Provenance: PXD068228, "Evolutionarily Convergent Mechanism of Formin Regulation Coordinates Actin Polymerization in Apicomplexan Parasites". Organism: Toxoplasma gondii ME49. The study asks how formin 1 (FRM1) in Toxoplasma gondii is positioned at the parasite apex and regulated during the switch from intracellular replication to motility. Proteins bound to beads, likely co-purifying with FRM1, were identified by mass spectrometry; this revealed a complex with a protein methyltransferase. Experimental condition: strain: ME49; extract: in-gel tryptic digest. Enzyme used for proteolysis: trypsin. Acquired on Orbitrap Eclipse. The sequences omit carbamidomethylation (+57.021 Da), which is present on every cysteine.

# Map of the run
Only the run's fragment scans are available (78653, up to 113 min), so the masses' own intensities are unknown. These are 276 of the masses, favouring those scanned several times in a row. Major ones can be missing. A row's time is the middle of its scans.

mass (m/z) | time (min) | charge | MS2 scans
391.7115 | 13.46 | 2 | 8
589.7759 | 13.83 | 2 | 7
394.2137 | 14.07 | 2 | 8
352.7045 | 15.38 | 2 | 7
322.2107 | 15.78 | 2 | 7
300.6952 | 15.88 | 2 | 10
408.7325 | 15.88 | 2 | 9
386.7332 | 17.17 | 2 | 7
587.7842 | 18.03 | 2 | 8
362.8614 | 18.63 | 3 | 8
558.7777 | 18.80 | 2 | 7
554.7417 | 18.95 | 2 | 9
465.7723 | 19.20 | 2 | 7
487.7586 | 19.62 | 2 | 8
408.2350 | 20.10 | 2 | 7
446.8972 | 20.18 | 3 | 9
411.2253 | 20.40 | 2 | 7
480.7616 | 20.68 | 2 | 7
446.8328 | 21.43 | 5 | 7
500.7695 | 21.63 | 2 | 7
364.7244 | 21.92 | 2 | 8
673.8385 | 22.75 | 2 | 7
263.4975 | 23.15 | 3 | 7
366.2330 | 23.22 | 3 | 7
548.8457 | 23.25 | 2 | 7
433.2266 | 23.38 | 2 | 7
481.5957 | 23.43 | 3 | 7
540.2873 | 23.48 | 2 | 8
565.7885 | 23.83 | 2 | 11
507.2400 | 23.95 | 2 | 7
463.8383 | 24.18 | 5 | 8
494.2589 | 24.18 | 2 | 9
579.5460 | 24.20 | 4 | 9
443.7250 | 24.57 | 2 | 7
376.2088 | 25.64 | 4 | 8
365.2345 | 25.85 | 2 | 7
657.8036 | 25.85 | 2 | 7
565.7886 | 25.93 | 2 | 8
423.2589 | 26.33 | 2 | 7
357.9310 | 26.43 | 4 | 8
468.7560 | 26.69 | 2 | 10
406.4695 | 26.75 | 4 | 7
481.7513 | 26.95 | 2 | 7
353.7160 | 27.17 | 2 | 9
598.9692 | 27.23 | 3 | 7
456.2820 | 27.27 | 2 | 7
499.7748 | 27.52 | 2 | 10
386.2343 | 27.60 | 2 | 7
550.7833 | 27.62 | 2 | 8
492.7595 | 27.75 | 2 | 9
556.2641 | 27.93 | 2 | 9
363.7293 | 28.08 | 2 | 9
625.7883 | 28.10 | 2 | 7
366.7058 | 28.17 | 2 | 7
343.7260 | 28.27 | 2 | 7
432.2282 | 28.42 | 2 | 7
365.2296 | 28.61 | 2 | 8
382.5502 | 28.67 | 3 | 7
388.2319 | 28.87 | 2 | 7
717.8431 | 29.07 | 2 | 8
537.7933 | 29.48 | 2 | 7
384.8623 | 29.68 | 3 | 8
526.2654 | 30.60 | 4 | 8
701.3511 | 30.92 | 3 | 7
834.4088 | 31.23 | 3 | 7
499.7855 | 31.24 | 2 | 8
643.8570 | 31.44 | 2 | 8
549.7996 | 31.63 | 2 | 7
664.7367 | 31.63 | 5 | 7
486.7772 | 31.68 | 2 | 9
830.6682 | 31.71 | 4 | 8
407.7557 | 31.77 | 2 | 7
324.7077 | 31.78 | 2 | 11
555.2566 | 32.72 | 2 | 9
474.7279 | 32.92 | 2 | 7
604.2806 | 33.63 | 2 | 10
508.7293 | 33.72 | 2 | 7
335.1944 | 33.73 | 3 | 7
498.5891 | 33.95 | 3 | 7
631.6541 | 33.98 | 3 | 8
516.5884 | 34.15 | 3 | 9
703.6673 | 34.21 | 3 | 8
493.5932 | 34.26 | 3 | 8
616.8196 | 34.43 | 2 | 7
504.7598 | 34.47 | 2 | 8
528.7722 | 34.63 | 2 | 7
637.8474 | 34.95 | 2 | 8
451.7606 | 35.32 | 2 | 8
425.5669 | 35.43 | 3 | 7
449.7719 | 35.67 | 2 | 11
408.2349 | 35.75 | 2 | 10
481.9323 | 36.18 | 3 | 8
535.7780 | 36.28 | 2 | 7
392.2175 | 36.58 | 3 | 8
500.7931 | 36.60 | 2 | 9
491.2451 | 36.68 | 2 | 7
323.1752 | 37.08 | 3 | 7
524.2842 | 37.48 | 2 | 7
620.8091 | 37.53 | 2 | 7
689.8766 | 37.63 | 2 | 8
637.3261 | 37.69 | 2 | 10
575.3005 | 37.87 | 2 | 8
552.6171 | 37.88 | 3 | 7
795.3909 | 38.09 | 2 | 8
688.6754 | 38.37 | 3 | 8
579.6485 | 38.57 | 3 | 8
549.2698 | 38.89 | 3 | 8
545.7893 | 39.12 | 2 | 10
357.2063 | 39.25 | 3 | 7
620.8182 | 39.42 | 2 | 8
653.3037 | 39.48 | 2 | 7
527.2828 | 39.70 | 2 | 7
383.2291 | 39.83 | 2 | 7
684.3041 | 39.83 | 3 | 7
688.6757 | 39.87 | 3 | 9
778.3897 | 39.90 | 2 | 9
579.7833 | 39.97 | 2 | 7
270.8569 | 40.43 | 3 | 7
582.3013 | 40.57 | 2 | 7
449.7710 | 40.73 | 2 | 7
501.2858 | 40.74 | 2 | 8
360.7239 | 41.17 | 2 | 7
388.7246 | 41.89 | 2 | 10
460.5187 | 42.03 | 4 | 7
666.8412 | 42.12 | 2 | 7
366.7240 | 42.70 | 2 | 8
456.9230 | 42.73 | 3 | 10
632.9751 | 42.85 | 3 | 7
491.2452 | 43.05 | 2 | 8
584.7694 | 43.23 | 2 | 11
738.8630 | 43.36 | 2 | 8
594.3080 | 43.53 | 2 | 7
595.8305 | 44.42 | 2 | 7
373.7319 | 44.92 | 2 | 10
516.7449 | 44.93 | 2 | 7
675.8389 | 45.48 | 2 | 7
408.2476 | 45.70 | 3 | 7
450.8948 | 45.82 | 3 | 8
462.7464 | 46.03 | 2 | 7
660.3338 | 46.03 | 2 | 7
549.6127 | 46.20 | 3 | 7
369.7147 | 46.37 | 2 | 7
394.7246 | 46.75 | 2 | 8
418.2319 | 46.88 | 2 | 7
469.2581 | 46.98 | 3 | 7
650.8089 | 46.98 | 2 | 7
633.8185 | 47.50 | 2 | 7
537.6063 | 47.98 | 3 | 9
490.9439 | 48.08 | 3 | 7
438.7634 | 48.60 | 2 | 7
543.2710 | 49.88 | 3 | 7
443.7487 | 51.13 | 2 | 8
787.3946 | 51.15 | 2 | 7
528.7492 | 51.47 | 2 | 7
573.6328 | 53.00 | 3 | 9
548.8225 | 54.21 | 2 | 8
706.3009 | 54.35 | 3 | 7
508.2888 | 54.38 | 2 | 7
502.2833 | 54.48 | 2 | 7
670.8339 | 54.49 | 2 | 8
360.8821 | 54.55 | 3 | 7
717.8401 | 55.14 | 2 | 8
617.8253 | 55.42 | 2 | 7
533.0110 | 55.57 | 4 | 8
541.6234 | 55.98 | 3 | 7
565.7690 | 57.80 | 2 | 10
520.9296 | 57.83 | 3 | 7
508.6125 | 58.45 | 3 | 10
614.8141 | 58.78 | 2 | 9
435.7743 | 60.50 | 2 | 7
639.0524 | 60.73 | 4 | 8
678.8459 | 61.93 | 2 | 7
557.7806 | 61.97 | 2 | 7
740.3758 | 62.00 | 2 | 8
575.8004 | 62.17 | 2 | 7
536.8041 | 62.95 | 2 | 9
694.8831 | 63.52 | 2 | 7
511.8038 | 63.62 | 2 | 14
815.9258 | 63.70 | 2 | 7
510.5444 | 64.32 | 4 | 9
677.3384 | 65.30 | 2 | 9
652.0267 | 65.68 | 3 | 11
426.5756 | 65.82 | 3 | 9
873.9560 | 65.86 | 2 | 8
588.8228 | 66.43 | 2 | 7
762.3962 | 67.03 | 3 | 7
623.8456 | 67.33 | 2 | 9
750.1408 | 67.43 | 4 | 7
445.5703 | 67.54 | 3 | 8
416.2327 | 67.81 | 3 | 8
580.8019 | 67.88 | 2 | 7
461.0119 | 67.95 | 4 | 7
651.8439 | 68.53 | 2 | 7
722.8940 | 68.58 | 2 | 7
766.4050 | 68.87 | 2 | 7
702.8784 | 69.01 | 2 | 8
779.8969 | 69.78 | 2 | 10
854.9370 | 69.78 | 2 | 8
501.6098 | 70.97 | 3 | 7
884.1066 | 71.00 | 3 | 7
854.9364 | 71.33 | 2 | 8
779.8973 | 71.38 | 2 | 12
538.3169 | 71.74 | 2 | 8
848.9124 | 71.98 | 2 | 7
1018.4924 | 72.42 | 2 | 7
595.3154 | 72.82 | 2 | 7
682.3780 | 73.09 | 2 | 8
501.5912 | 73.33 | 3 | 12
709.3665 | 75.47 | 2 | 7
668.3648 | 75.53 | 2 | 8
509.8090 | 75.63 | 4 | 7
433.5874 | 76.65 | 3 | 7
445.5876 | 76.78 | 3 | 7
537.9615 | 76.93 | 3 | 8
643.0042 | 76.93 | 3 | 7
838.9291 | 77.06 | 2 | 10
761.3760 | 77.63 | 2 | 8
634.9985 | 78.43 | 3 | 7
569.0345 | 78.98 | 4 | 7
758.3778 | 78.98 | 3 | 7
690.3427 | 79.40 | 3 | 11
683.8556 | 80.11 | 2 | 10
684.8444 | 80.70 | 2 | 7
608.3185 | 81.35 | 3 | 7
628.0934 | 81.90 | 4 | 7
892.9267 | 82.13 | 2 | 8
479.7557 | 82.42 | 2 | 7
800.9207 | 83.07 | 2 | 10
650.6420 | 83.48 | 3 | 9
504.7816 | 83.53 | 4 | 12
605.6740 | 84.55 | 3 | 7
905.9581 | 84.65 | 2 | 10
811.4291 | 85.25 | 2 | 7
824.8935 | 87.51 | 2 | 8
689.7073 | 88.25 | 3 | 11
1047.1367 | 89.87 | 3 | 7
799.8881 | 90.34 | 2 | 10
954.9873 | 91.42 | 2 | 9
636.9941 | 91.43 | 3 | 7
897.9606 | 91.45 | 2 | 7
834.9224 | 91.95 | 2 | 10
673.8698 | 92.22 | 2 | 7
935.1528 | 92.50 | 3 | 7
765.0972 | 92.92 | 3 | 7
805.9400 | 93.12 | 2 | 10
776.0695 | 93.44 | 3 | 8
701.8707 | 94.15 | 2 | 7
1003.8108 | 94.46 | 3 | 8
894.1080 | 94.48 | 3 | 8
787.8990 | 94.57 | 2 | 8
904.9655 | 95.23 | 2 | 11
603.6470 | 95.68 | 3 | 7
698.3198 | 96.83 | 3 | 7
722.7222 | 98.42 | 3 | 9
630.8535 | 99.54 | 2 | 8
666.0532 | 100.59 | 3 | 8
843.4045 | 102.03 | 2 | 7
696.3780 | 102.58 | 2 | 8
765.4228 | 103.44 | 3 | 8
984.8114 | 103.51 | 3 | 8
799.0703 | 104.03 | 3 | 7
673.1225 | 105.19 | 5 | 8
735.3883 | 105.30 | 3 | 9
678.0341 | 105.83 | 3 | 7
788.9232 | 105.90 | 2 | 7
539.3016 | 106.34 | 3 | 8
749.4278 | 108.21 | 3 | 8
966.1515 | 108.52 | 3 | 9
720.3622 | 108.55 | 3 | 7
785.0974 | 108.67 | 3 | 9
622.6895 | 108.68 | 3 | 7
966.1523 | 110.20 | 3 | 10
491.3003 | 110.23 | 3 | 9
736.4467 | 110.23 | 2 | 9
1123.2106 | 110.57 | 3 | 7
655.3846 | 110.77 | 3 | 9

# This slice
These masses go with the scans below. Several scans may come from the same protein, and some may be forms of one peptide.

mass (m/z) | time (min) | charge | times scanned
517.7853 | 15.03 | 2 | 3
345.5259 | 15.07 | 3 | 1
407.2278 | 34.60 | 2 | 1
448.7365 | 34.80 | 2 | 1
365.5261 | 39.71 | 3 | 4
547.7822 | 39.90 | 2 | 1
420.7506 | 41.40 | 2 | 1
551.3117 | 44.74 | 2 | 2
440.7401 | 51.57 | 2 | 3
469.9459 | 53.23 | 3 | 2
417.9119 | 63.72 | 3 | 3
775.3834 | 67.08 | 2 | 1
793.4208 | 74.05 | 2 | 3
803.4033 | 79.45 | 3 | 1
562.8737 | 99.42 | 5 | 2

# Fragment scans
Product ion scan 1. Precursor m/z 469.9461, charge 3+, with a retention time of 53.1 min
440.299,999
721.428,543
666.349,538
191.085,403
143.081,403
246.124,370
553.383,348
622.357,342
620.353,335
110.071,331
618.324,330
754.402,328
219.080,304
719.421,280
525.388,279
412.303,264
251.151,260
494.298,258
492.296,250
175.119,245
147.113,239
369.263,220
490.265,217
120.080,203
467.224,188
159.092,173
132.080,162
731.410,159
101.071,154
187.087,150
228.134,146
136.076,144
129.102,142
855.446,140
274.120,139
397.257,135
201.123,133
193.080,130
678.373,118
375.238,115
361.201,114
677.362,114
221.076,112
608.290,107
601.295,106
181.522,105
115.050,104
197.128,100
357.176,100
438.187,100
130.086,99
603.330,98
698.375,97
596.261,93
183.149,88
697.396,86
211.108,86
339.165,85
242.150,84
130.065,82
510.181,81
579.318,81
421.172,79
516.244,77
Candidate: RLVALTGNWHLK
Confidence in the match: secure, 99%
Protein: Trichohyalin (TGME49_225200, S8EXC3)
Explained peaks: imm H = 110.071; y1-H2O = 129.102; y1-NH3 = 130.086; y1 = 147.113; imm W = 159.092; b3 = 369.263; y3 = 397.257; a4 = 412.303; int NWH = 438.187; b4 = 440.299; a5 = 525.388; b5 = 553.383; b11-H2O++ = 622.357; y6 = 754.402; y7 = 855.446

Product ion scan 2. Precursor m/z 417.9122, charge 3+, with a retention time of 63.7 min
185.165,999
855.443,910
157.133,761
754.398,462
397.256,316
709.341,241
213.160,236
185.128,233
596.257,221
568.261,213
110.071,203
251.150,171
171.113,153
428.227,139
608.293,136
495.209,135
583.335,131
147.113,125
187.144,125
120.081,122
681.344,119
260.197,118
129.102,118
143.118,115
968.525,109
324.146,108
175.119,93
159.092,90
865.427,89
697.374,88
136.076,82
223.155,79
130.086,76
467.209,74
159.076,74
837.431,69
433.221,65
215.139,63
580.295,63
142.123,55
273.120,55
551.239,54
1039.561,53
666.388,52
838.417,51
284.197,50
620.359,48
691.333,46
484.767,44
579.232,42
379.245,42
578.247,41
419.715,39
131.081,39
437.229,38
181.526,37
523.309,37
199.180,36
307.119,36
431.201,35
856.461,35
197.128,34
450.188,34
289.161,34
Compared with scan 1, the neutral mass is about 156.10 Da lighter. The peaks in common include that scan's y1, y3, y6 and y7. Shifted by that mass: that scan's b3 to 213.160 (b2 here), b4 to 284.197 (b3 here).
Candidate: LVALTGNWHLK
Confidence in the match: secure, 99%
Protein: Trichohyalin (TGME49_225200, S8EXC3)
Explained peaks: imm H = 110.071; y1-H2O = 129.102; y1-NH3 = 130.086; int TG-CO = 131.081; int VA-CO = 143.118; y1 = 147.113; int AL-CO = 157.133; int TG = 159.076; imm W = 159.092; int VA = 171.113; int AL = 185.128; a2 = 185.165; int LT-CO = 187.144; int LT-H2O = 197.128; b2 = 213.160; int LT = 215.139; int HL-CO = 223.155; int HL = 251.150; y2 = 260.197; int TGN = 273.120; b3 = 284.197; int WH = 324.146; y3-H2O = 379.245; y3 = 397.256; y7-NH3++ = 419.715; y7++ = 428.227; int WHL = 437.229; y8++ = 484.767; int GNWH = 495.209; y4 = 583.335; y5 = 697.374; y6 = 754.398; y7-H2O = 837.431; y7-NH3 = 838.417; y7 = 855.443; y8 = 968.525; y9 = 1039.561

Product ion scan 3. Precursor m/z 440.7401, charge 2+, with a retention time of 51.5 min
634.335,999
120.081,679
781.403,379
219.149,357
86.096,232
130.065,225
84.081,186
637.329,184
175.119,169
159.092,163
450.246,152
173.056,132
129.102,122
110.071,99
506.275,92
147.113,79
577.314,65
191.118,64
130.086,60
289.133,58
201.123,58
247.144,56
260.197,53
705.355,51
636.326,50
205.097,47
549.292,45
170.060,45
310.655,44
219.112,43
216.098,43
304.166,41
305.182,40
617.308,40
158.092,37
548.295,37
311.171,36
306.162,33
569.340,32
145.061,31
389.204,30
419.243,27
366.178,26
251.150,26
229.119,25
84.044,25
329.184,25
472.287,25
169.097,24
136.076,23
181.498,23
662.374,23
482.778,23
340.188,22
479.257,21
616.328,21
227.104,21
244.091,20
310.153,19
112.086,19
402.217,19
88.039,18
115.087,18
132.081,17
Candidate: VFGASLMR
Confidence in the match: secure, 99%
Protein: Trichohyalin (TGME49_225200, S8EXC3)
Explained peaks: imm L/I = 86.096; imm R-NH3 = 112.086; imm F = 120.081; y1-NH3 = 158.092; y1 = 175.119; int SL = 201.123; int FG = 205.097; int GAS = 216.098; a2 = 219.149; b2 = 247.144; y2-NH3 = 289.133; b3 = 304.166; y2 = 306.162; int GASL = 329.184; y3-NH3 = 402.217; y3 = 419.243; y4 = 506.275; y5 = 577.314; y6-H2O = 616.328; y6-NH3 = 617.308; y6 = 634.335; y7 = 781.403

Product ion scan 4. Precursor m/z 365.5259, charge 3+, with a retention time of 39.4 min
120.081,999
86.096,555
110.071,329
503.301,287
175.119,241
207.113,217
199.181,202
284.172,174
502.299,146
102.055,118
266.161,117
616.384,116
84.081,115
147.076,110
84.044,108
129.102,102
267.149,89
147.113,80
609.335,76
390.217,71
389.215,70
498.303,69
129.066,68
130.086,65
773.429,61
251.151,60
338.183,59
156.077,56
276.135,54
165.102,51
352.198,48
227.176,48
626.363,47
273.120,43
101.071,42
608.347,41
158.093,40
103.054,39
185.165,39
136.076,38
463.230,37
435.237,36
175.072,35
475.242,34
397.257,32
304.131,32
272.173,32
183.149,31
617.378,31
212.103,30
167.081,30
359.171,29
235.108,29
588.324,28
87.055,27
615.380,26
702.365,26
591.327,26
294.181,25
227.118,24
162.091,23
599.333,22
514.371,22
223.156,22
Candidate: SSFFQTLHK
Confidence in the match: secure, 99%
Protein: Trichohyalin (TGME49_225200, S8EXC3)
Explained peaks: imm Q-NH3 = 84.044; imm K-NH3 = 84.081; imm L/I = 86.096; imm Q = 101.071; imm H = 110.071; imm F = 120.081; y1-H2O = 129.102; y1-NH3 = 130.086; a2 = 147.076; y1 = 147.113; b2 = 175.072; int SF-CO = 207.113; int LH-CO = 223.156; int SF = 235.108; int LH = 251.151; y2-H2O = 266.161; y2-NH3 = 267.149; int FQ = 276.135; y2 = 284.172; b3-H2O = 304.131; int TLH = 352.198; y3 = 397.257; y4 = 498.303; y5-H2O = 608.347; y5-NH3 = 609.335; y5 = 626.363; y6 = 773.429

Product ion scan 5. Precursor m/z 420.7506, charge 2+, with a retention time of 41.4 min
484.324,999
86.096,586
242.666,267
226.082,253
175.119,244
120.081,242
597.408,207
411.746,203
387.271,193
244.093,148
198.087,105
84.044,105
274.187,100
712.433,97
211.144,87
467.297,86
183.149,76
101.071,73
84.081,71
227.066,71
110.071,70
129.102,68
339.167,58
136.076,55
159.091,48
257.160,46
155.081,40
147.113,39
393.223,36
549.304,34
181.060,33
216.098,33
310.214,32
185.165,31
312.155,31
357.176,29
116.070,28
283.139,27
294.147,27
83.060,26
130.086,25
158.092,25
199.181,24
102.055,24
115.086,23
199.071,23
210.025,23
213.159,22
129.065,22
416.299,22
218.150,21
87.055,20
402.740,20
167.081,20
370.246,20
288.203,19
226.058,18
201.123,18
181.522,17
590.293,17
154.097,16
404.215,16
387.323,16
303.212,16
Candidate: QDIPLVR
Confidence in the match: secure, 99%
Protein: Trichohyalin (TGME49_225200, S8EXC3)
Explained peaks: imm Q-NH3 = 84.044; imm L/I = 86.096; a1 = 101.071; y1-NH3 = 158.092; y1 = 175.119; int IP-CO = 183.149; int LV-CO = 185.165; int IP = 211.144; int LV = 213.159; a2 = 216.098; b2-H2O = 226.082; b2-NH3 = 227.066; y4++ = 242.666; b2 = 244.093; y2-NH3 = 257.160; y2 = 274.187; int PLV = 310.214; b3-H2O = 339.167; b3 = 357.176; y3-NH3 = 370.246; y3 = 387.271; precursor-H2O++ = 411.746; y4-NH3 = 467.297; y4 = 484.324; b5-H2O = 549.304; y5 = 597.408; y6 = 712.433

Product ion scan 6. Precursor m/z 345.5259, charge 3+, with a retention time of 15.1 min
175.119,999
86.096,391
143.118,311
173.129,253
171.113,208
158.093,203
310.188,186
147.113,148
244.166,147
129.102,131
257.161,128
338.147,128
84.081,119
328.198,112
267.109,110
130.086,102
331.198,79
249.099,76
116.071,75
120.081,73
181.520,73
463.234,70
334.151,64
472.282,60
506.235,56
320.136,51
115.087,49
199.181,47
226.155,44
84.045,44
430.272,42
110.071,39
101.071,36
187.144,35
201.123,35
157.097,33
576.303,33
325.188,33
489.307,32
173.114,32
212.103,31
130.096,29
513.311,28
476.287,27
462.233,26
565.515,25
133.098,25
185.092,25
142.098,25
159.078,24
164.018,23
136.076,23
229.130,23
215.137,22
Candidate: EHAPAVVSPK
Confidence in the match: secure, 99%
Protein: Trichohyalin (TGME49_225200, S8EXC3)
Explained peaks: imm E-H2O = 84.045; imm K-NH3 = 84.081; imm H = 110.071; y1-H2O = 129.102; y1-NH3 = 130.086; y1 = 147.113; y3-H2O++ = 157.097; y2-H2O = 226.155; y2 = 244.166; b2-H2O = 249.099; b2 = 267.109; b3-H2O = 320.136; y3 = 331.198; b3 = 338.147; b5 = 506.235

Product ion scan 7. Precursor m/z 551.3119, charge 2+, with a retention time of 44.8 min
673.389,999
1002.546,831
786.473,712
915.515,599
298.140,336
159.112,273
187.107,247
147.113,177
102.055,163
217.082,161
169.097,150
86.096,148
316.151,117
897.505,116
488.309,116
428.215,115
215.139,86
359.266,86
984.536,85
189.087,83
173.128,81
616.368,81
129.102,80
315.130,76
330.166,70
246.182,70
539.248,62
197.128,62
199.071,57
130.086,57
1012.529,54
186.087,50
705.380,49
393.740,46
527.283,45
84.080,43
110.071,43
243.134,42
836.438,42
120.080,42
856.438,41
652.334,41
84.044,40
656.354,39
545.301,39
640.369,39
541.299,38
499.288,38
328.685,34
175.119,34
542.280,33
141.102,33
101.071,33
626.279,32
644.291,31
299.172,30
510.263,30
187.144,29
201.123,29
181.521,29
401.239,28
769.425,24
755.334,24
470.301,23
Candidate: VSELGQELVK
Confidence in the match: secure, 99%
Protein: Trichohyalin (TGME49_225200, S8EXC3)
Explained peaks: imm E-H2O = 84.044; imm K-NH3 = 84.080; imm L/I = 86.096; imm Q = 101.071; imm E = 102.055; y1-H2O = 129.102; y1-NH3 = 130.086; y1 = 147.113; a2 = 159.112; b2-H2O = 169.097; int GQ = 186.087; b2 = 187.107; int SE-CO = 189.087; int SE-H2O = 199.071; int EL-CO = 215.139; int SE = 217.082; int EL = 243.134; y2 = 246.182; b3-H2O = 298.140; int LGQ = 299.172; int GQE = 315.130; b3 = 316.151; y6-NH3++ = 328.685; int SEL = 330.166; y3 = 359.266; y7++ = 393.740; int ELGQ = 428.215; y4-H2O = 470.301; y4 = 488.309; y5 = 616.368; y6 = 673.389; y7 = 786.473; b8 = 856.438; y8-H2O = 897.505; y8 = 915.515; y9-H2O = 984.536; y9 = 1002.546

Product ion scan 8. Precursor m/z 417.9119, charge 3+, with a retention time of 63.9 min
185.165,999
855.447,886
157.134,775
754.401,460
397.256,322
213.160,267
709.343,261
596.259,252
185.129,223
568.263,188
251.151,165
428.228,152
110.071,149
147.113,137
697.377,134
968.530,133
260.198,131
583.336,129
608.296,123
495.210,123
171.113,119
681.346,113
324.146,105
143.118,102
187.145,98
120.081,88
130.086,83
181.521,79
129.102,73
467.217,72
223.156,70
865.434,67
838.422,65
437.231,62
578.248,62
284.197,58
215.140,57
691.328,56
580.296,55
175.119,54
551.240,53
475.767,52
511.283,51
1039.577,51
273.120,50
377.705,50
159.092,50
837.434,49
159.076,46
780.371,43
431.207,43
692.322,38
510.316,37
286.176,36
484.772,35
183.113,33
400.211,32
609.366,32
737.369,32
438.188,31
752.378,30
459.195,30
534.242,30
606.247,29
The same precursor as scan 2 and at about the same time. Shared peaks include that scan's y4, y5, y6, y7, y7++, y8, y8++ and y9.
Candidate: LVALTGNWHLK
Confidence in the match: secure, 99%
Protein: Trichohyalin (TGME49_225200, S8EXC3)
Explained peaks: imm H = 110.071; y1-H2O = 129.102; y1-NH3 = 130.086; int VA-CO = 143.118; y1 = 147.113; int AL-CO = 157.134; int TG = 159.076; imm W = 159.092; int VA = 171.113; int AL = 185.129; a2 = 185.165; int LT-CO = 187.145; b2 = 213.160; int LT = 215.140; int HL-CO = 223.156; int HL = 251.151; y2 = 260.198; int TGN = 273.120; b3 = 284.197; int ALT = 286.176; int WH = 324.146; y6++ = 377.705; y3 = 397.256; y7++ = 428.228; int WHL = 437.231; int NWH = 438.188; y8-H2O++ = 475.767; y8++ = 484.772; int GNWH = 495.210; y9-H2O++ = 511.283; y4 = 583.336; y5 = 697.377; y6-NH3 = 737.369; y6 = 754.401; y7-H2O = 837.434; y7-NH3 = 838.422; y7 = 855.447; y8 = 968.530; y9 = 1039.577

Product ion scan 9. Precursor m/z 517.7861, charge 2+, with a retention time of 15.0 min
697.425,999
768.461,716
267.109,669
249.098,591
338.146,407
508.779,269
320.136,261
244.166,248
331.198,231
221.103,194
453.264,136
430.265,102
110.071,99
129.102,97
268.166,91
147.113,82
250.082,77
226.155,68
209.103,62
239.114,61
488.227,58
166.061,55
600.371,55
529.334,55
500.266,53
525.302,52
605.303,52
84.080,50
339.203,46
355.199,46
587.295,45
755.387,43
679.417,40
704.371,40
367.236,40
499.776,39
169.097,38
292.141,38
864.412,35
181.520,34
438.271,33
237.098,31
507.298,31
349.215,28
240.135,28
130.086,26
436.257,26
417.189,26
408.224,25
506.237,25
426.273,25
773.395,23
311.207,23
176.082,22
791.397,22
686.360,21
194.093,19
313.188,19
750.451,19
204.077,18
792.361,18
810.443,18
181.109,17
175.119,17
Same neutral mass as scan 6, at another charge and at about the same time. Recurring here: scan 6's b2, b3, b5, y1, y2 and y3.
Candidate: EHAPAVVSPK
Confidence in the match: secure, 99%
Protein: Trichohyalin (TGME49_225200, S8EXC3)
Explained peaks: imm K-NH3 = 84.080; imm H = 110.071; y1-H2O = 129.102; y1-NH3 = 130.086; y1 = 147.113; int AP = 169.097; int HA-CO = 181.109; int HA = 209.103; y2-H2O = 226.155; a2 = 239.114; int APA = 240.135; y2 = 244.166; b2-H2O = 249.098; b2 = 267.109; int PAV = 268.166; y3-H2O = 313.188; b3-H2O = 320.136; y3 = 331.198; b3 = 338.146; int APAV = 339.203; y7++ = 349.215; int PAVV = 367.236; b4-H2O = 417.189; y4 = 430.265; y9++ = 453.264; b5-H2O = 488.227; b5 = 506.237; precursor-H2O++ = 508.779; y5 = 529.334; b6-H2O = 587.295; y6 = 600.371; b6 = 605.303; y7-H2O = 679.417; b7-H2O = 686.360; y7 = 697.425; b7 = 704.371; y8-H2O = 750.451; y8 = 768.461; b8-H2O = 773.395; b8 = 791.397

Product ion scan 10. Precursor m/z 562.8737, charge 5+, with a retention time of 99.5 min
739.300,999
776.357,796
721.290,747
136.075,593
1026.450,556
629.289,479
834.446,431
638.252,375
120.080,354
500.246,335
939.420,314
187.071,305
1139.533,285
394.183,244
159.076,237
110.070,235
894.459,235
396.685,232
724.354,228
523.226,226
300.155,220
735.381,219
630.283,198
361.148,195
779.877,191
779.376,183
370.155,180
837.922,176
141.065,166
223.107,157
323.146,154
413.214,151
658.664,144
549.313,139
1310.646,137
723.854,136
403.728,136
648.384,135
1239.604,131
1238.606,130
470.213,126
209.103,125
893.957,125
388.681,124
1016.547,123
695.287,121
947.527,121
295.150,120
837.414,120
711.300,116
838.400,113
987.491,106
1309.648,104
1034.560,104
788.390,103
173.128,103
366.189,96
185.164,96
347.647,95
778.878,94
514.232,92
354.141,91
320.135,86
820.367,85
Candidate: GGAHAEDTVGELVQHAVLSYFESHEK
Confidence in the match: secure, 99%
Protein: Trichohyalin (TGME49_225200, S8EXC3)
Explained peaks: imm H = 110.070; imm F = 120.080; imm Y = 136.075; int GE-CO = 159.076; int GE = 187.071; int AH = 209.103; a4 = 295.150; int GEL = 300.155; b4 = 323.146; int ESH = 354.141; b8-H2O++ = 361.148; a5 = 366.189; b8++ = 370.155; y6++ = 388.681; b5 = 394.183; y3 = 413.214; y7++ = 470.213; y4 = 500.246; b6 = 523.226; y5 = 629.289; b7 = 638.252; a8 = 711.300; b8-H2O = 721.290; y12++ = 723.854; y12++ isotope = 724.354; b8 = 739.300; y6 = 776.357; y13-H2O++ = 778.878; y13-NH3++ = 779.376; y13-NH3++ isotope = 779.877; y14++ = 837.414; y14++ isotope = 837.922; y15++ = 893.957; y15++ isotope = 894.459; y7 = 939.420; y8 = 1026.450; y9 = 1139.533; y10 = 1238.606; y10 isotope = 1239.604; y11 = 1309.648; y11 isotope = 1310.646

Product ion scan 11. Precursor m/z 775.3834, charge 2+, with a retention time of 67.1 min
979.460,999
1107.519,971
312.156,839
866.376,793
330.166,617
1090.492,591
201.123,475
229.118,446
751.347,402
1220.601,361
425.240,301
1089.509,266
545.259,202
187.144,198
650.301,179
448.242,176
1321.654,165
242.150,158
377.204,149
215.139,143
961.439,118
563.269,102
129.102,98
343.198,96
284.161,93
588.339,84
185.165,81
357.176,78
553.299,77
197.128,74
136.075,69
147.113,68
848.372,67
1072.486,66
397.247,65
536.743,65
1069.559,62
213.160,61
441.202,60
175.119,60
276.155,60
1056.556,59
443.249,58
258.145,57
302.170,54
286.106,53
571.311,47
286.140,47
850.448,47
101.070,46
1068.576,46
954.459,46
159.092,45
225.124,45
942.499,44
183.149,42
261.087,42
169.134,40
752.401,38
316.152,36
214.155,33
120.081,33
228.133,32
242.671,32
Candidate: DLTIQLDTSDATEK
Confidence in the match: secure, 99%
Protein: Trichohyalin (TGME49_225200, S8EXC3)
Explained peaks: imm Q = 101.070; y1-H2O = 129.102; y1 = 147.113; int LT-CO = 187.144; int LT-H2O = 197.128; a2 = 201.123; int IQ-CO = 214.155; int LT = 215.139; b2 = 229.118; int IQ = 242.150; y2-H2O = 258.145; y2 = 276.155; a3 = 302.170; b3-H2O = 312.156; b3 = 330.166; int TIQ = 343.198; int QLD = 357.176; y3 = 377.204; b4-H2O = 425.240; b4 = 443.249; y4 = 448.242; y5-H2O = 545.259; b5-H2O = 553.299; y5 = 563.269; b5 = 571.311; y6 = 650.301; y7 = 751.347; y8-H2O = 848.372; y8 = 866.376; y9 = 979.460; y10-H2O = 1089.509; y10-NH3 = 1090.492; y10 = 1107.519; y11 = 1220.601; y12 = 1321.654

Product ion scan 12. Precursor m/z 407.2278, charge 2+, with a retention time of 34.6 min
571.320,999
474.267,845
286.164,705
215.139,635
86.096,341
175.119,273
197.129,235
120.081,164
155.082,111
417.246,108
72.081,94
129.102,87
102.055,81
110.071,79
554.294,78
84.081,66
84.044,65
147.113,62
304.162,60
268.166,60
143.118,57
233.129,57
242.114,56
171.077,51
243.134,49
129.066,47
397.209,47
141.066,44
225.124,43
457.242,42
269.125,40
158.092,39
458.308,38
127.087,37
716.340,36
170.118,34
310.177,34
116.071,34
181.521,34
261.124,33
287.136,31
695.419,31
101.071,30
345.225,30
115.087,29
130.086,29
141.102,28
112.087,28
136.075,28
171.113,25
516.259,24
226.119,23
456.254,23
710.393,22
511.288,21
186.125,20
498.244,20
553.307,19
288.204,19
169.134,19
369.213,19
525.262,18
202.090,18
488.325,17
Candidate: ELPGLER
Confidence in the match: secure, 99%
Protein: Trichohyalin (TGME49_225200, S8EXC3)
Explained peaks: imm E-H2O = 84.044; imm L/I = 86.096; a1 = 102.055; imm R-NH3 = 112.087; int PG-CO = 127.087; int GL-CO = 143.118; int PG = 155.082; y1-NH3 = 158.092; int GL = 171.113; y1 = 175.119; a2 = 215.139; b2-H2O = 225.124; b2 = 243.134; int LPG = 268.166; y5++ = 286.164; y2-NH3 = 287.136; y2 = 304.162; a4 = 369.213; b4 = 397.209; y3 = 417.246; y4-H2O = 456.254; y4-NH3 = 457.242; y4 = 474.267; y5-H2O = 553.307; y5-NH3 = 554.294; y5 = 571.320

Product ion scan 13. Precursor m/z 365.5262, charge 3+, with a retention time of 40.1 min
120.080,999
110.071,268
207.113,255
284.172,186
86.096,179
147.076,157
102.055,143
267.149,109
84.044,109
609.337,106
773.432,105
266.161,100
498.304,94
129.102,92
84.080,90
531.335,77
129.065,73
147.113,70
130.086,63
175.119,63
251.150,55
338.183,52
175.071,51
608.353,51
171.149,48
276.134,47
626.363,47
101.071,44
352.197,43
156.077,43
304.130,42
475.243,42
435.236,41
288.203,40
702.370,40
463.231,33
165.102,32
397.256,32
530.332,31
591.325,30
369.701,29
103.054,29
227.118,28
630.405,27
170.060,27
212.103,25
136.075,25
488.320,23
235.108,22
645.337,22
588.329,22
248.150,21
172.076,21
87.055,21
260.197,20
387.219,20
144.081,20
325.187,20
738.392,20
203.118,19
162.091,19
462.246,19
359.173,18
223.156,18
Same precursor as scan 4. The peaks in common include that scan's b2, y1, y2, y3, y4, y5 and y6.
Candidate: SSFFQTLHK
Confidence in the match: secure, 99%
Protein: Trichohyalin (TGME49_225200, S8EXC3)
Explained peaks: imm Q-NH3 = 84.044; imm K-NH3 = 84.080; imm L/I = 86.096; imm Q = 101.071; imm H = 110.071; imm F = 120.080; y1-H2O = 129.102; y1-NH3 = 130.086; a2 = 147.076; y1 = 147.113; b2 = 175.071; int SF-CO = 207.113; int LH-CO = 223.156; int SF = 235.108; int LH = 251.150; y2-H2O = 266.161; int FQ = 276.134; y2 = 284.172; b3-H2O = 304.130; int TLH = 352.197; y6++ = 387.219; y3 = 397.256; y4 = 498.304; y5-H2O = 608.353; y5-NH3 = 609.337; y5 = 626.363; y6 = 773.432

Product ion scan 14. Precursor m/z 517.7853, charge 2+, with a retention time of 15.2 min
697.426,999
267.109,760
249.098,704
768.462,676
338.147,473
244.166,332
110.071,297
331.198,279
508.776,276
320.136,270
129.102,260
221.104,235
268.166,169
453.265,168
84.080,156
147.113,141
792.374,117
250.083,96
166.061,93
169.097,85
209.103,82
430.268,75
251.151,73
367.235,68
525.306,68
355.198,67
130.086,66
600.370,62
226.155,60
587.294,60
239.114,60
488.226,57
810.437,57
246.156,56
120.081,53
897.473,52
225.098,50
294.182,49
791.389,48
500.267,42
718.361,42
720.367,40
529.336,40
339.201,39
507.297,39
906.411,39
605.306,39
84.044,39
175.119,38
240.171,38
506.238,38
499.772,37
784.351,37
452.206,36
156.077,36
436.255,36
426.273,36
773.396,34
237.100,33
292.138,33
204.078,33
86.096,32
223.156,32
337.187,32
The same neutral mass as scan 6, in a different charge state and at about the same time. Shared peaks include that scan's b2, b3, b5, y1, y2 and y3.
Candidate: EHAPAVVSPK
Confidence in the match: secure, 99%
Protein: Trichohyalin (TGME49_225200, S8EXC3)
Explained peaks: imm E-H2O = 84.044; imm K-NH3 = 84.080; imm H = 110.071; y1-H2O = 129.102; y1-NH3 = 130.086; y1 = 147.113; int AP = 169.097; int HA = 209.103; y2-H2O = 226.155; a2 = 239.114; y2 = 244.166; b2-H2O = 249.098; b2 = 267.109; int PAV = 268.166; b3-H2O = 320.136; y3 = 331.198; b3 = 338.147; int APAV = 339.201; int PAVV = 367.235; y4 = 430.268; y9++ = 453.265; b5-H2O = 488.226; b5 = 506.238; precursor-H2O++ = 508.776; y5 = 529.336; b6-H2O = 587.294; y6 = 600.370; b6 = 605.306; y7 = 697.426; y8 = 768.462; b8-H2O = 773.396

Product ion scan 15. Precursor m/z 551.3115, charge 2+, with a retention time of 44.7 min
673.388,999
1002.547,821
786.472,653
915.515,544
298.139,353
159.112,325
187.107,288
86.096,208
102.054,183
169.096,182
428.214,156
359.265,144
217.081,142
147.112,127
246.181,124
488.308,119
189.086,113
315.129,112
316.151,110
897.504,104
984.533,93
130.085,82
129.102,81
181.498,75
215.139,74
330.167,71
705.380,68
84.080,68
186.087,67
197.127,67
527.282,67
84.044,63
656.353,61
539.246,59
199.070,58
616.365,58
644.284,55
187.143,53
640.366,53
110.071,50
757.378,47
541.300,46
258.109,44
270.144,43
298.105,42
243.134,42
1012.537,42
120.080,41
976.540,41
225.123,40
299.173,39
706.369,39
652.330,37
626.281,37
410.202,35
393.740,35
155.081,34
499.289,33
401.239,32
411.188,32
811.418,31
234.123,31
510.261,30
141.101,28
The same precursor as scan 7 and at about the same time. Recurring here: that scan's y3, y4, y5, y6, y7, y7++, y8 and y9.
Candidate: VSELGQELVK
Confidence in the match: secure, 99%
Protein: Trichohyalin (TGME49_225200, S8EXC3)
Explained peaks: imm E-H2O = 84.044; imm K-NH3 = 84.080; imm L/I = 86.096; imm E = 102.054; y1-H2O = 129.102; y1-NH3 = 130.085; y1 = 147.112; a2 = 159.112; b2-H2O = 169.096; int GQ = 186.087; b2 = 187.107; int SE-CO = 189.086; int SE-H2O = 199.070; int EL-CO = 215.139; int SE = 217.081; int EL-H2O = 225.123; int EL = 243.134; y2 = 246.181; int QE = 258.109; b3-H2O = 298.139; int LGQ = 299.173; int GQE = 315.129; b3 = 316.151; int SEL = 330.167; y3 = 359.265; y7++ = 393.740; int ELGQ = 428.214; y4 = 488.308; y5 = 616.365; y6 = 673.388; y7 = 786.472; y8-H2O = 897.504; y8 = 915.515; y9-H2O = 984.533; y9 = 1002.547

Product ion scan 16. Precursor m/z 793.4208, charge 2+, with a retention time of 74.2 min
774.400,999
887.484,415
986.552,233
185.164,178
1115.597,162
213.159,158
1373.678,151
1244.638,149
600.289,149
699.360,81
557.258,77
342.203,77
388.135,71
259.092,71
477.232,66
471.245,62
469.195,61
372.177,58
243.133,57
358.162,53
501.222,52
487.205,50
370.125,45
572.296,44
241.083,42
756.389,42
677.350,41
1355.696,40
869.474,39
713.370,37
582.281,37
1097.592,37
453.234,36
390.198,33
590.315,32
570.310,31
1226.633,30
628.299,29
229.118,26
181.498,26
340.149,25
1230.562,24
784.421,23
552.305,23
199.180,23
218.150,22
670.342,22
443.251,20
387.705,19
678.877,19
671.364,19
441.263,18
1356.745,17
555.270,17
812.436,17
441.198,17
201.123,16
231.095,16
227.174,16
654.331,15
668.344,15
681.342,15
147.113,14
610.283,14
Candidate: VLEEEVLPSLSGDAK
Confidence in the match: secure, 99%
Protein: Trichohyalin (TGME49_225200, S8EXC3)
Explained peaks: y1 = 147.113; a2 = 185.164; y2-NH3 = 201.123; b2 = 213.159; y2 = 218.150; int EV = 229.118; int EE-CO = 231.095; int EE-H2O = 241.083; int LE = 243.133; int EE = 259.092; int EEV-H2O = 340.149; b3 = 342.203; int EEV = 358.162; int EEE-H2O = 370.125; int LEE = 372.177; y8++ = 387.705; int EEE = 388.135; y4 = 390.198; a4 = 443.251; b4-H2O = 453.234; b4 = 471.245; y5 = 477.232; int EEEV = 487.205; int LEEE = 501.222; int PSLSGD = 557.258; a5 = 572.296; b5-H2O = 582.281; y6 = 590.315; b5 = 600.289; a6 = 671.364; y7 = 677.350; b6-H2O = 681.342; b6 = 699.360; y8-H2O = 756.389; y8 = 774.400; precursor-H2O++ = 784.421; b7 = 812.436; y9-H2O = 869.474; y9 = 887.484; y10 = 986.552; y11-H2O = 1097.592; y11 = 1115.597; y12-H2O = 1226.633; y12 = 1244.638; y13 = 1373.678

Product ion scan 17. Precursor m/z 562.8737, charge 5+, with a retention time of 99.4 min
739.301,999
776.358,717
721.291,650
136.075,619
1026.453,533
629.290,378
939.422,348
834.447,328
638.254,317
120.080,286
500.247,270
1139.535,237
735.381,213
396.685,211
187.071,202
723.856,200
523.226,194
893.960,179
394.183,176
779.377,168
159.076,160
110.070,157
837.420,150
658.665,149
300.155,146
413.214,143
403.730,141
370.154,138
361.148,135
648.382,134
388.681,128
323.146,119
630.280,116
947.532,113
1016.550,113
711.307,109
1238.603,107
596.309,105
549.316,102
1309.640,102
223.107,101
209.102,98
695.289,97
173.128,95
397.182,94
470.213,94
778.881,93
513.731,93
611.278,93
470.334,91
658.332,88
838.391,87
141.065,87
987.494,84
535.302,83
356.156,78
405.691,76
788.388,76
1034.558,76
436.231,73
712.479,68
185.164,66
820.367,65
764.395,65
Same precursor as scan 10 and at about the same time. Shared peaks include that scan's y7++, y8, y9, y10, y11, y12++, y14++ and y15++.
Candidate: GGAHAEDTVGELVQHAVLSYFESHEK
Confidence in the match: secure, 99%
Protein: Trichohyalin (TGME49_225200, S8EXC3)
Explained peaks: imm H = 110.070; imm F = 120.080; imm Y = 136.075; int GE-CO = 159.076; int GE = 187.071; int AH = 209.102; int GEL = 300.155; b4 = 323.146; b8-H2O++ = 361.148; b8++ = 370.154; y6++ = 388.681; b5 = 394.183; y3 = 413.214; int VQHA = 436.231; y7++ = 470.213; y4 = 500.247; y8++ = 513.731; b6 = 523.226; y15+++ = 596.309; y5-H2O = 611.278; y5 = 629.290; b7 = 638.254; y17+++ = 658.332; y17+++ isotope = 658.665; a8 = 711.307; b8-H2O = 721.291; y12++ = 723.856; b8 = 739.301; y6 = 776.358; y13-H2O++ = 778.881; y13-NH3++ = 779.377; b9-H2O = 820.367; y14++ = 837.420; y15++ = 893.960; y7 = 939.422; y8 = 1026.453; y9 = 1139.535; y10 = 1238.603; y11 = 1309.640

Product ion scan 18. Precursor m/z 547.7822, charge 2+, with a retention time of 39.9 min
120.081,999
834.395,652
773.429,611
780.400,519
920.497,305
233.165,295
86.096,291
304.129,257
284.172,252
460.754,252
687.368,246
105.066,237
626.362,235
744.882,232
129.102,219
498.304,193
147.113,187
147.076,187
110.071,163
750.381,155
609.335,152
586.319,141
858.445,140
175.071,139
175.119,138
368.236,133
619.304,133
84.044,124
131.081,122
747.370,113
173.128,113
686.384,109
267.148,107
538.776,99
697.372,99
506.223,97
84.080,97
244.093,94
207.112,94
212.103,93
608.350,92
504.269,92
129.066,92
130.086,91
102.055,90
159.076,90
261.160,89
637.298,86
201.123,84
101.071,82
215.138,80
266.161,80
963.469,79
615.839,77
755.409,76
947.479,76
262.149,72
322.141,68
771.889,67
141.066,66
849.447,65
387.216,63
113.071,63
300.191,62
The same neutral mass as scan 4, at another charge. The peaks in common include that scan's b2, y1, y2, y4, y5 and y6.
Candidate: SSFFQTLHK
Confidence in the match: probable, 90%
Protein: Trichohyalin (TGME49_225200, S8EXC3)
Explained peaks: imm Q-NH3 = 84.044; imm K-NH3 = 84.080; imm L/I = 86.096; imm Q = 101.071; imm H = 110.071; imm F = 120.081; y1-H2O = 129.102; y1-NH3 = 130.086; a2 = 147.076; y1 = 147.113; b2 = 175.071; int TL = 215.138; y2-H2O = 266.161; y2-NH3 = 267.148; y2 = 284.172; b3-H2O = 304.129; b3 = 322.141; y6++ = 387.216; y7++ = 460.754; y4 = 498.304; y8++ = 504.269; precursor-H2O++ = 538.776; y5-H2O = 608.350; y5-NH3 = 609.335; y5 = 626.362; y6 = 773.429; y7 = 920.497

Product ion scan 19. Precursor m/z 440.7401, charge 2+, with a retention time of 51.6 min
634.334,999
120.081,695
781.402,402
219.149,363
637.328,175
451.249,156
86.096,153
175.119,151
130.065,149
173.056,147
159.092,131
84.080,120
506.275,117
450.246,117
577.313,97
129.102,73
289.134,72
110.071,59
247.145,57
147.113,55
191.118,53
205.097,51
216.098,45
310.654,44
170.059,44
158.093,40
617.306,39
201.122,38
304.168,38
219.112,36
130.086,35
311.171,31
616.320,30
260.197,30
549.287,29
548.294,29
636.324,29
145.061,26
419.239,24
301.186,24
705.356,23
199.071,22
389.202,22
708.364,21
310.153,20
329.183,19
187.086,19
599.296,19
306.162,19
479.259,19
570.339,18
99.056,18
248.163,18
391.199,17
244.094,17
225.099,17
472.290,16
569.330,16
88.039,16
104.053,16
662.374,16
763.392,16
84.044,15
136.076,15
The same precursor as scan 3 and at about the same time. Shared peaks include that scan's b3, y1, y2, y3, y4, y5, y6 and y7.
Candidate: VFGASLMR
Confidence in the match: secure, 99%
Protein: Trichohyalin (TGME49_225200, S8EXC3)
Explained peaks: imm L/I = 86.096; imm M = 104.053; imm F = 120.081; y1-NH3 = 158.093; y1 = 175.119; int SL = 201.122; int FG = 205.097; int GAS = 216.098; a2 = 219.149; b2 = 247.145; y2-NH3 = 289.134; b3 = 304.168; y2 = 306.162; int GASL = 329.183; y3 = 419.239; y4 = 506.275; y5 = 577.313; y6-H2O = 616.320; y6-NH3 = 617.306; y6 = 634.334; y7-H2O = 763.392; y7 = 781.402

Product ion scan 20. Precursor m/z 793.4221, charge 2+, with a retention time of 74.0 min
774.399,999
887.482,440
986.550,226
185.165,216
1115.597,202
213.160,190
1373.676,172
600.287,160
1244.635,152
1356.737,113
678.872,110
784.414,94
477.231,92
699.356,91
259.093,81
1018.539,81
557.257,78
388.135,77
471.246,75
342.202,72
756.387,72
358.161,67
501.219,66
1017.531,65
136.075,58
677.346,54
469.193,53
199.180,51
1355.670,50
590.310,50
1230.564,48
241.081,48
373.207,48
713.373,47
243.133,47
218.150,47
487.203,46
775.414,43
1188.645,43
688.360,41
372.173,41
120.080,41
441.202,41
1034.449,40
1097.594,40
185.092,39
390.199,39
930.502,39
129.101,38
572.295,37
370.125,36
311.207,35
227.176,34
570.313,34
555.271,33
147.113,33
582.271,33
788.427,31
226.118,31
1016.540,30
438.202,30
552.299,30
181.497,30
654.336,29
Same precursor as scan 16 and at about the same time. The peaks in common include scan 16's y6, y7, y8, y9, y10, y11, y12 and y13.
Candidate: VLEEEVLPSLSGDAK
Confidence in the match: secure, 99%
Protein: Trichohyalin (TGME49_225200, S8EXC3)
Explained peaks: y1-H2O = 129.101; y1 = 147.113; int PS = 185.092; a2 = 185.165; b2 = 213.160; y2 = 218.150; int EE-H2O = 241.081; int LE = 243.133; int EE = 259.093; b3 = 342.202; int EEV = 358.161; int EEE-H2O = 370.125; int LEE = 372.173; int EEE = 388.135; y4 = 390.199; b4 = 471.246; y5 = 477.231; int EEEV = 487.203; int LEEE = 501.219; int PSLSGD = 557.257; a5 = 572.295; b5-H2O = 582.271; y6 = 590.310; b5 = 600.287; y7 = 677.346; b6 = 699.356; y8-H2O = 756.387; y8 = 774.399; precursor-H2O++ = 784.414; y9 = 887.482; y10 = 986.550; y11 = 1115.597; y12 = 1244.635; y13-H2O = 1355.670; y13 = 1373.676

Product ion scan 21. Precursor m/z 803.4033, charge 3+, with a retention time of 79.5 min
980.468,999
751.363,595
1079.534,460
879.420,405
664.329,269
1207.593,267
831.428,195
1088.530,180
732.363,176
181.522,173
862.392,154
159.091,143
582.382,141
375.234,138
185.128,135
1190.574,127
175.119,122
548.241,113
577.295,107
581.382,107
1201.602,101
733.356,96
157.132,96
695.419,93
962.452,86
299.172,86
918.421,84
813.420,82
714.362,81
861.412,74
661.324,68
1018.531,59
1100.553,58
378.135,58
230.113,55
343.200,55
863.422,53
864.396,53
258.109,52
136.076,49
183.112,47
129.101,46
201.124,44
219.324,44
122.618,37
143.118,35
Candidate: ALVTEM[Oxidation]AVAEGIQVTQSSSDTVR
Confidence in the match: secure, 99%
Protein: Trichohyalin (TGME49_225200, S8EXC3)
Explained peaks: a2 = 157.132; y1 = 175.119; int VT-H2O = 183.112; b2 = 185.128; int VT = 201.124; int TQ = 230.113; int AEG = 258.109; int GIQ = 299.172; y3 = 375.234; int TEM[Oxidation] = 378.135; y5 = 577.295; b6 = 661.324; y6 = 664.329; b7 = 732.363; y7-H2O = 733.356; y7 = 751.363; b8-H2O = 813.420; b8 = 831.428; y8-H2O = 861.412; y8-NH3 = 862.392; y8 = 879.420; y9-H2O = 962.452; y9 = 980.468; y10 = 1079.534; b11 = 1088.530; y11-NH3 = 1190.574; b12 = 1201.602; y11 = 1207.593

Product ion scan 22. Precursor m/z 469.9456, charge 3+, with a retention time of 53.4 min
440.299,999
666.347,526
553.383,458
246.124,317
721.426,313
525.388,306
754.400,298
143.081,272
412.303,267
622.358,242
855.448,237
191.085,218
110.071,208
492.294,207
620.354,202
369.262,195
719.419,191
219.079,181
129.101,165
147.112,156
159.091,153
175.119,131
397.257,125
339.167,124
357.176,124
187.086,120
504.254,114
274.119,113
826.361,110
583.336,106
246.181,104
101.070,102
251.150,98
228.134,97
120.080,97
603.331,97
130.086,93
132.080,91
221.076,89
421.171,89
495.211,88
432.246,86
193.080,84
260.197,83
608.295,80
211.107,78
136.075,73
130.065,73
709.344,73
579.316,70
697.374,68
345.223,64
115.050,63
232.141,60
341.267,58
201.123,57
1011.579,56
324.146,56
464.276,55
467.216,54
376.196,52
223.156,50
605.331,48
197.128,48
Same precursor as scan 1 and at about the same time. Shared peaks include scan 1's b3, b4, b5, y1, y3, y6 and y7.
Candidate: RLVALTGNWHLK
Confidence in the match: secure, 99%
Protein: Trichohyalin (TGME49_225200, S8EXC3)
Explained peaks: imm H = 110.071; y1-H2O = 129.101; y1-NH3 = 130.086; y1 = 147.112; imm W = 159.091; y2 = 260.197; a3 = 341.267; b3 = 369.262; y3 = 397.257; a4 = 412.303; b4 = 440.299; precursor-NH3+++ = 464.276; int GNWH = 495.211; a5 = 525.388; b5 = 553.383; y4 = 583.336; b11-H2O++ = 622.358; y5 = 697.374; y6 = 754.400; y7 = 855.448; b9 = 1011.579

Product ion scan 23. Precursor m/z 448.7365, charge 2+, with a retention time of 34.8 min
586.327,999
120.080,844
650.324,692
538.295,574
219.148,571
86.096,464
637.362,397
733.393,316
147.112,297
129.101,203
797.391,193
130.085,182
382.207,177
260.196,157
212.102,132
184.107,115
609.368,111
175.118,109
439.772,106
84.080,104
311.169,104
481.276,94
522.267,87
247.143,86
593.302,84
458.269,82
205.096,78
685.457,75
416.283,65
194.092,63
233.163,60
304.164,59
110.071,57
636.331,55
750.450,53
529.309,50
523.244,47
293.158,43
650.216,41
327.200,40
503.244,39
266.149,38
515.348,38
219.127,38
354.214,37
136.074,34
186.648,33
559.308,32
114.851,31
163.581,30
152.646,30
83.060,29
Compared with scan 3, the neutral mass is about 15.99 Da heavier. Shared peaks include scan 3's b2, b3 and y1. Moved by the same mass: scan 3's y4 to 522.267, y5 to 593.302, y6 to 650.324, y7 to 797.391.
Candidate: VFGASLM[Oxidation]R
Confidence in the match: secure, 99%
Protein: Trichohyalin (TGME49_225200, S8EXC3)
Explained peaks: imm L/I = 86.096; imm F = 120.080; y1 = 175.118; a2 = 219.148; b2 = 247.143; b3 = 304.164; y4-CH4SO = 458.269; y4 = 522.267; y5-CH4SO = 529.309; y6-CH4SO = 586.327; y5 = 593.302; y6 = 650.324; y7-CH4SO = 733.393; y7 = 797.391

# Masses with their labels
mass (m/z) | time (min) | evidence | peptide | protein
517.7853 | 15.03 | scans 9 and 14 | EHAPAVVSPK | Trichohyalin (S8EXC3)
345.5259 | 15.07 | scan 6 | EHAPAVVSPK | Trichohyalin (S8EXC3)
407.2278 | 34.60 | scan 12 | ELPGLER | Trichohyalin (S8EXC3)
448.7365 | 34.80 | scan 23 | VFGASLM[Oxidation]R | Trichohyalin (S8EXC3)
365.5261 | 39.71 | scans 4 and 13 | SSFFQTLHK | Trichohyalin (S8EXC3)
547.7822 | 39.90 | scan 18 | SSFFQTLHK | Trichohyalin (S8EXC3)
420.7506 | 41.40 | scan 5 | QDIPLVR | Trichohyalin (S8EXC3)
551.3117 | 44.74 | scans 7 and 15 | VSELGQELVK | Trichohyalin (S8EXC3)
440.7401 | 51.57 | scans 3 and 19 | VFGASLMR | Trichohyalin (S8EXC3)
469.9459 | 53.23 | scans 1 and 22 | RLVALTGNWHLK | Trichohyalin (S8EXC3)
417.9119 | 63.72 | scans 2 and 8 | LVALTGNWHLK | Trichohyalin (S8EXC3)
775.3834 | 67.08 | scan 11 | DLTIQLDTSDATEK | Trichohyalin (S8EXC3)
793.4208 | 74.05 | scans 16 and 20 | VLEEEVLPSLSGDAK | Trichohyalin (S8EXC3)
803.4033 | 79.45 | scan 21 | ALVTEM[Oxidation]AVAEGIQVTQSSSDTVR | Trichohyalin (S8EXC3)
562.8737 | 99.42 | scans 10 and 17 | GGAHAEDTVGELVQHAVLSYFESHEK | Trichohyalin (S8EXC3)

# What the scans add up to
- Scans 1, 2, 3, 4, 5, 6, 7, 8, 9, 10, 11, 12, 13, 14, 15, 16, 17, 18, 19, 20, 21, 22 and 23: 12 peptides of Trichohyalin (TGME49_225200, S8EXC3). These scans cover residues 62-71, 92-141, 241-255, 274-297, 306-312 and 328-362 of its 1641 residues.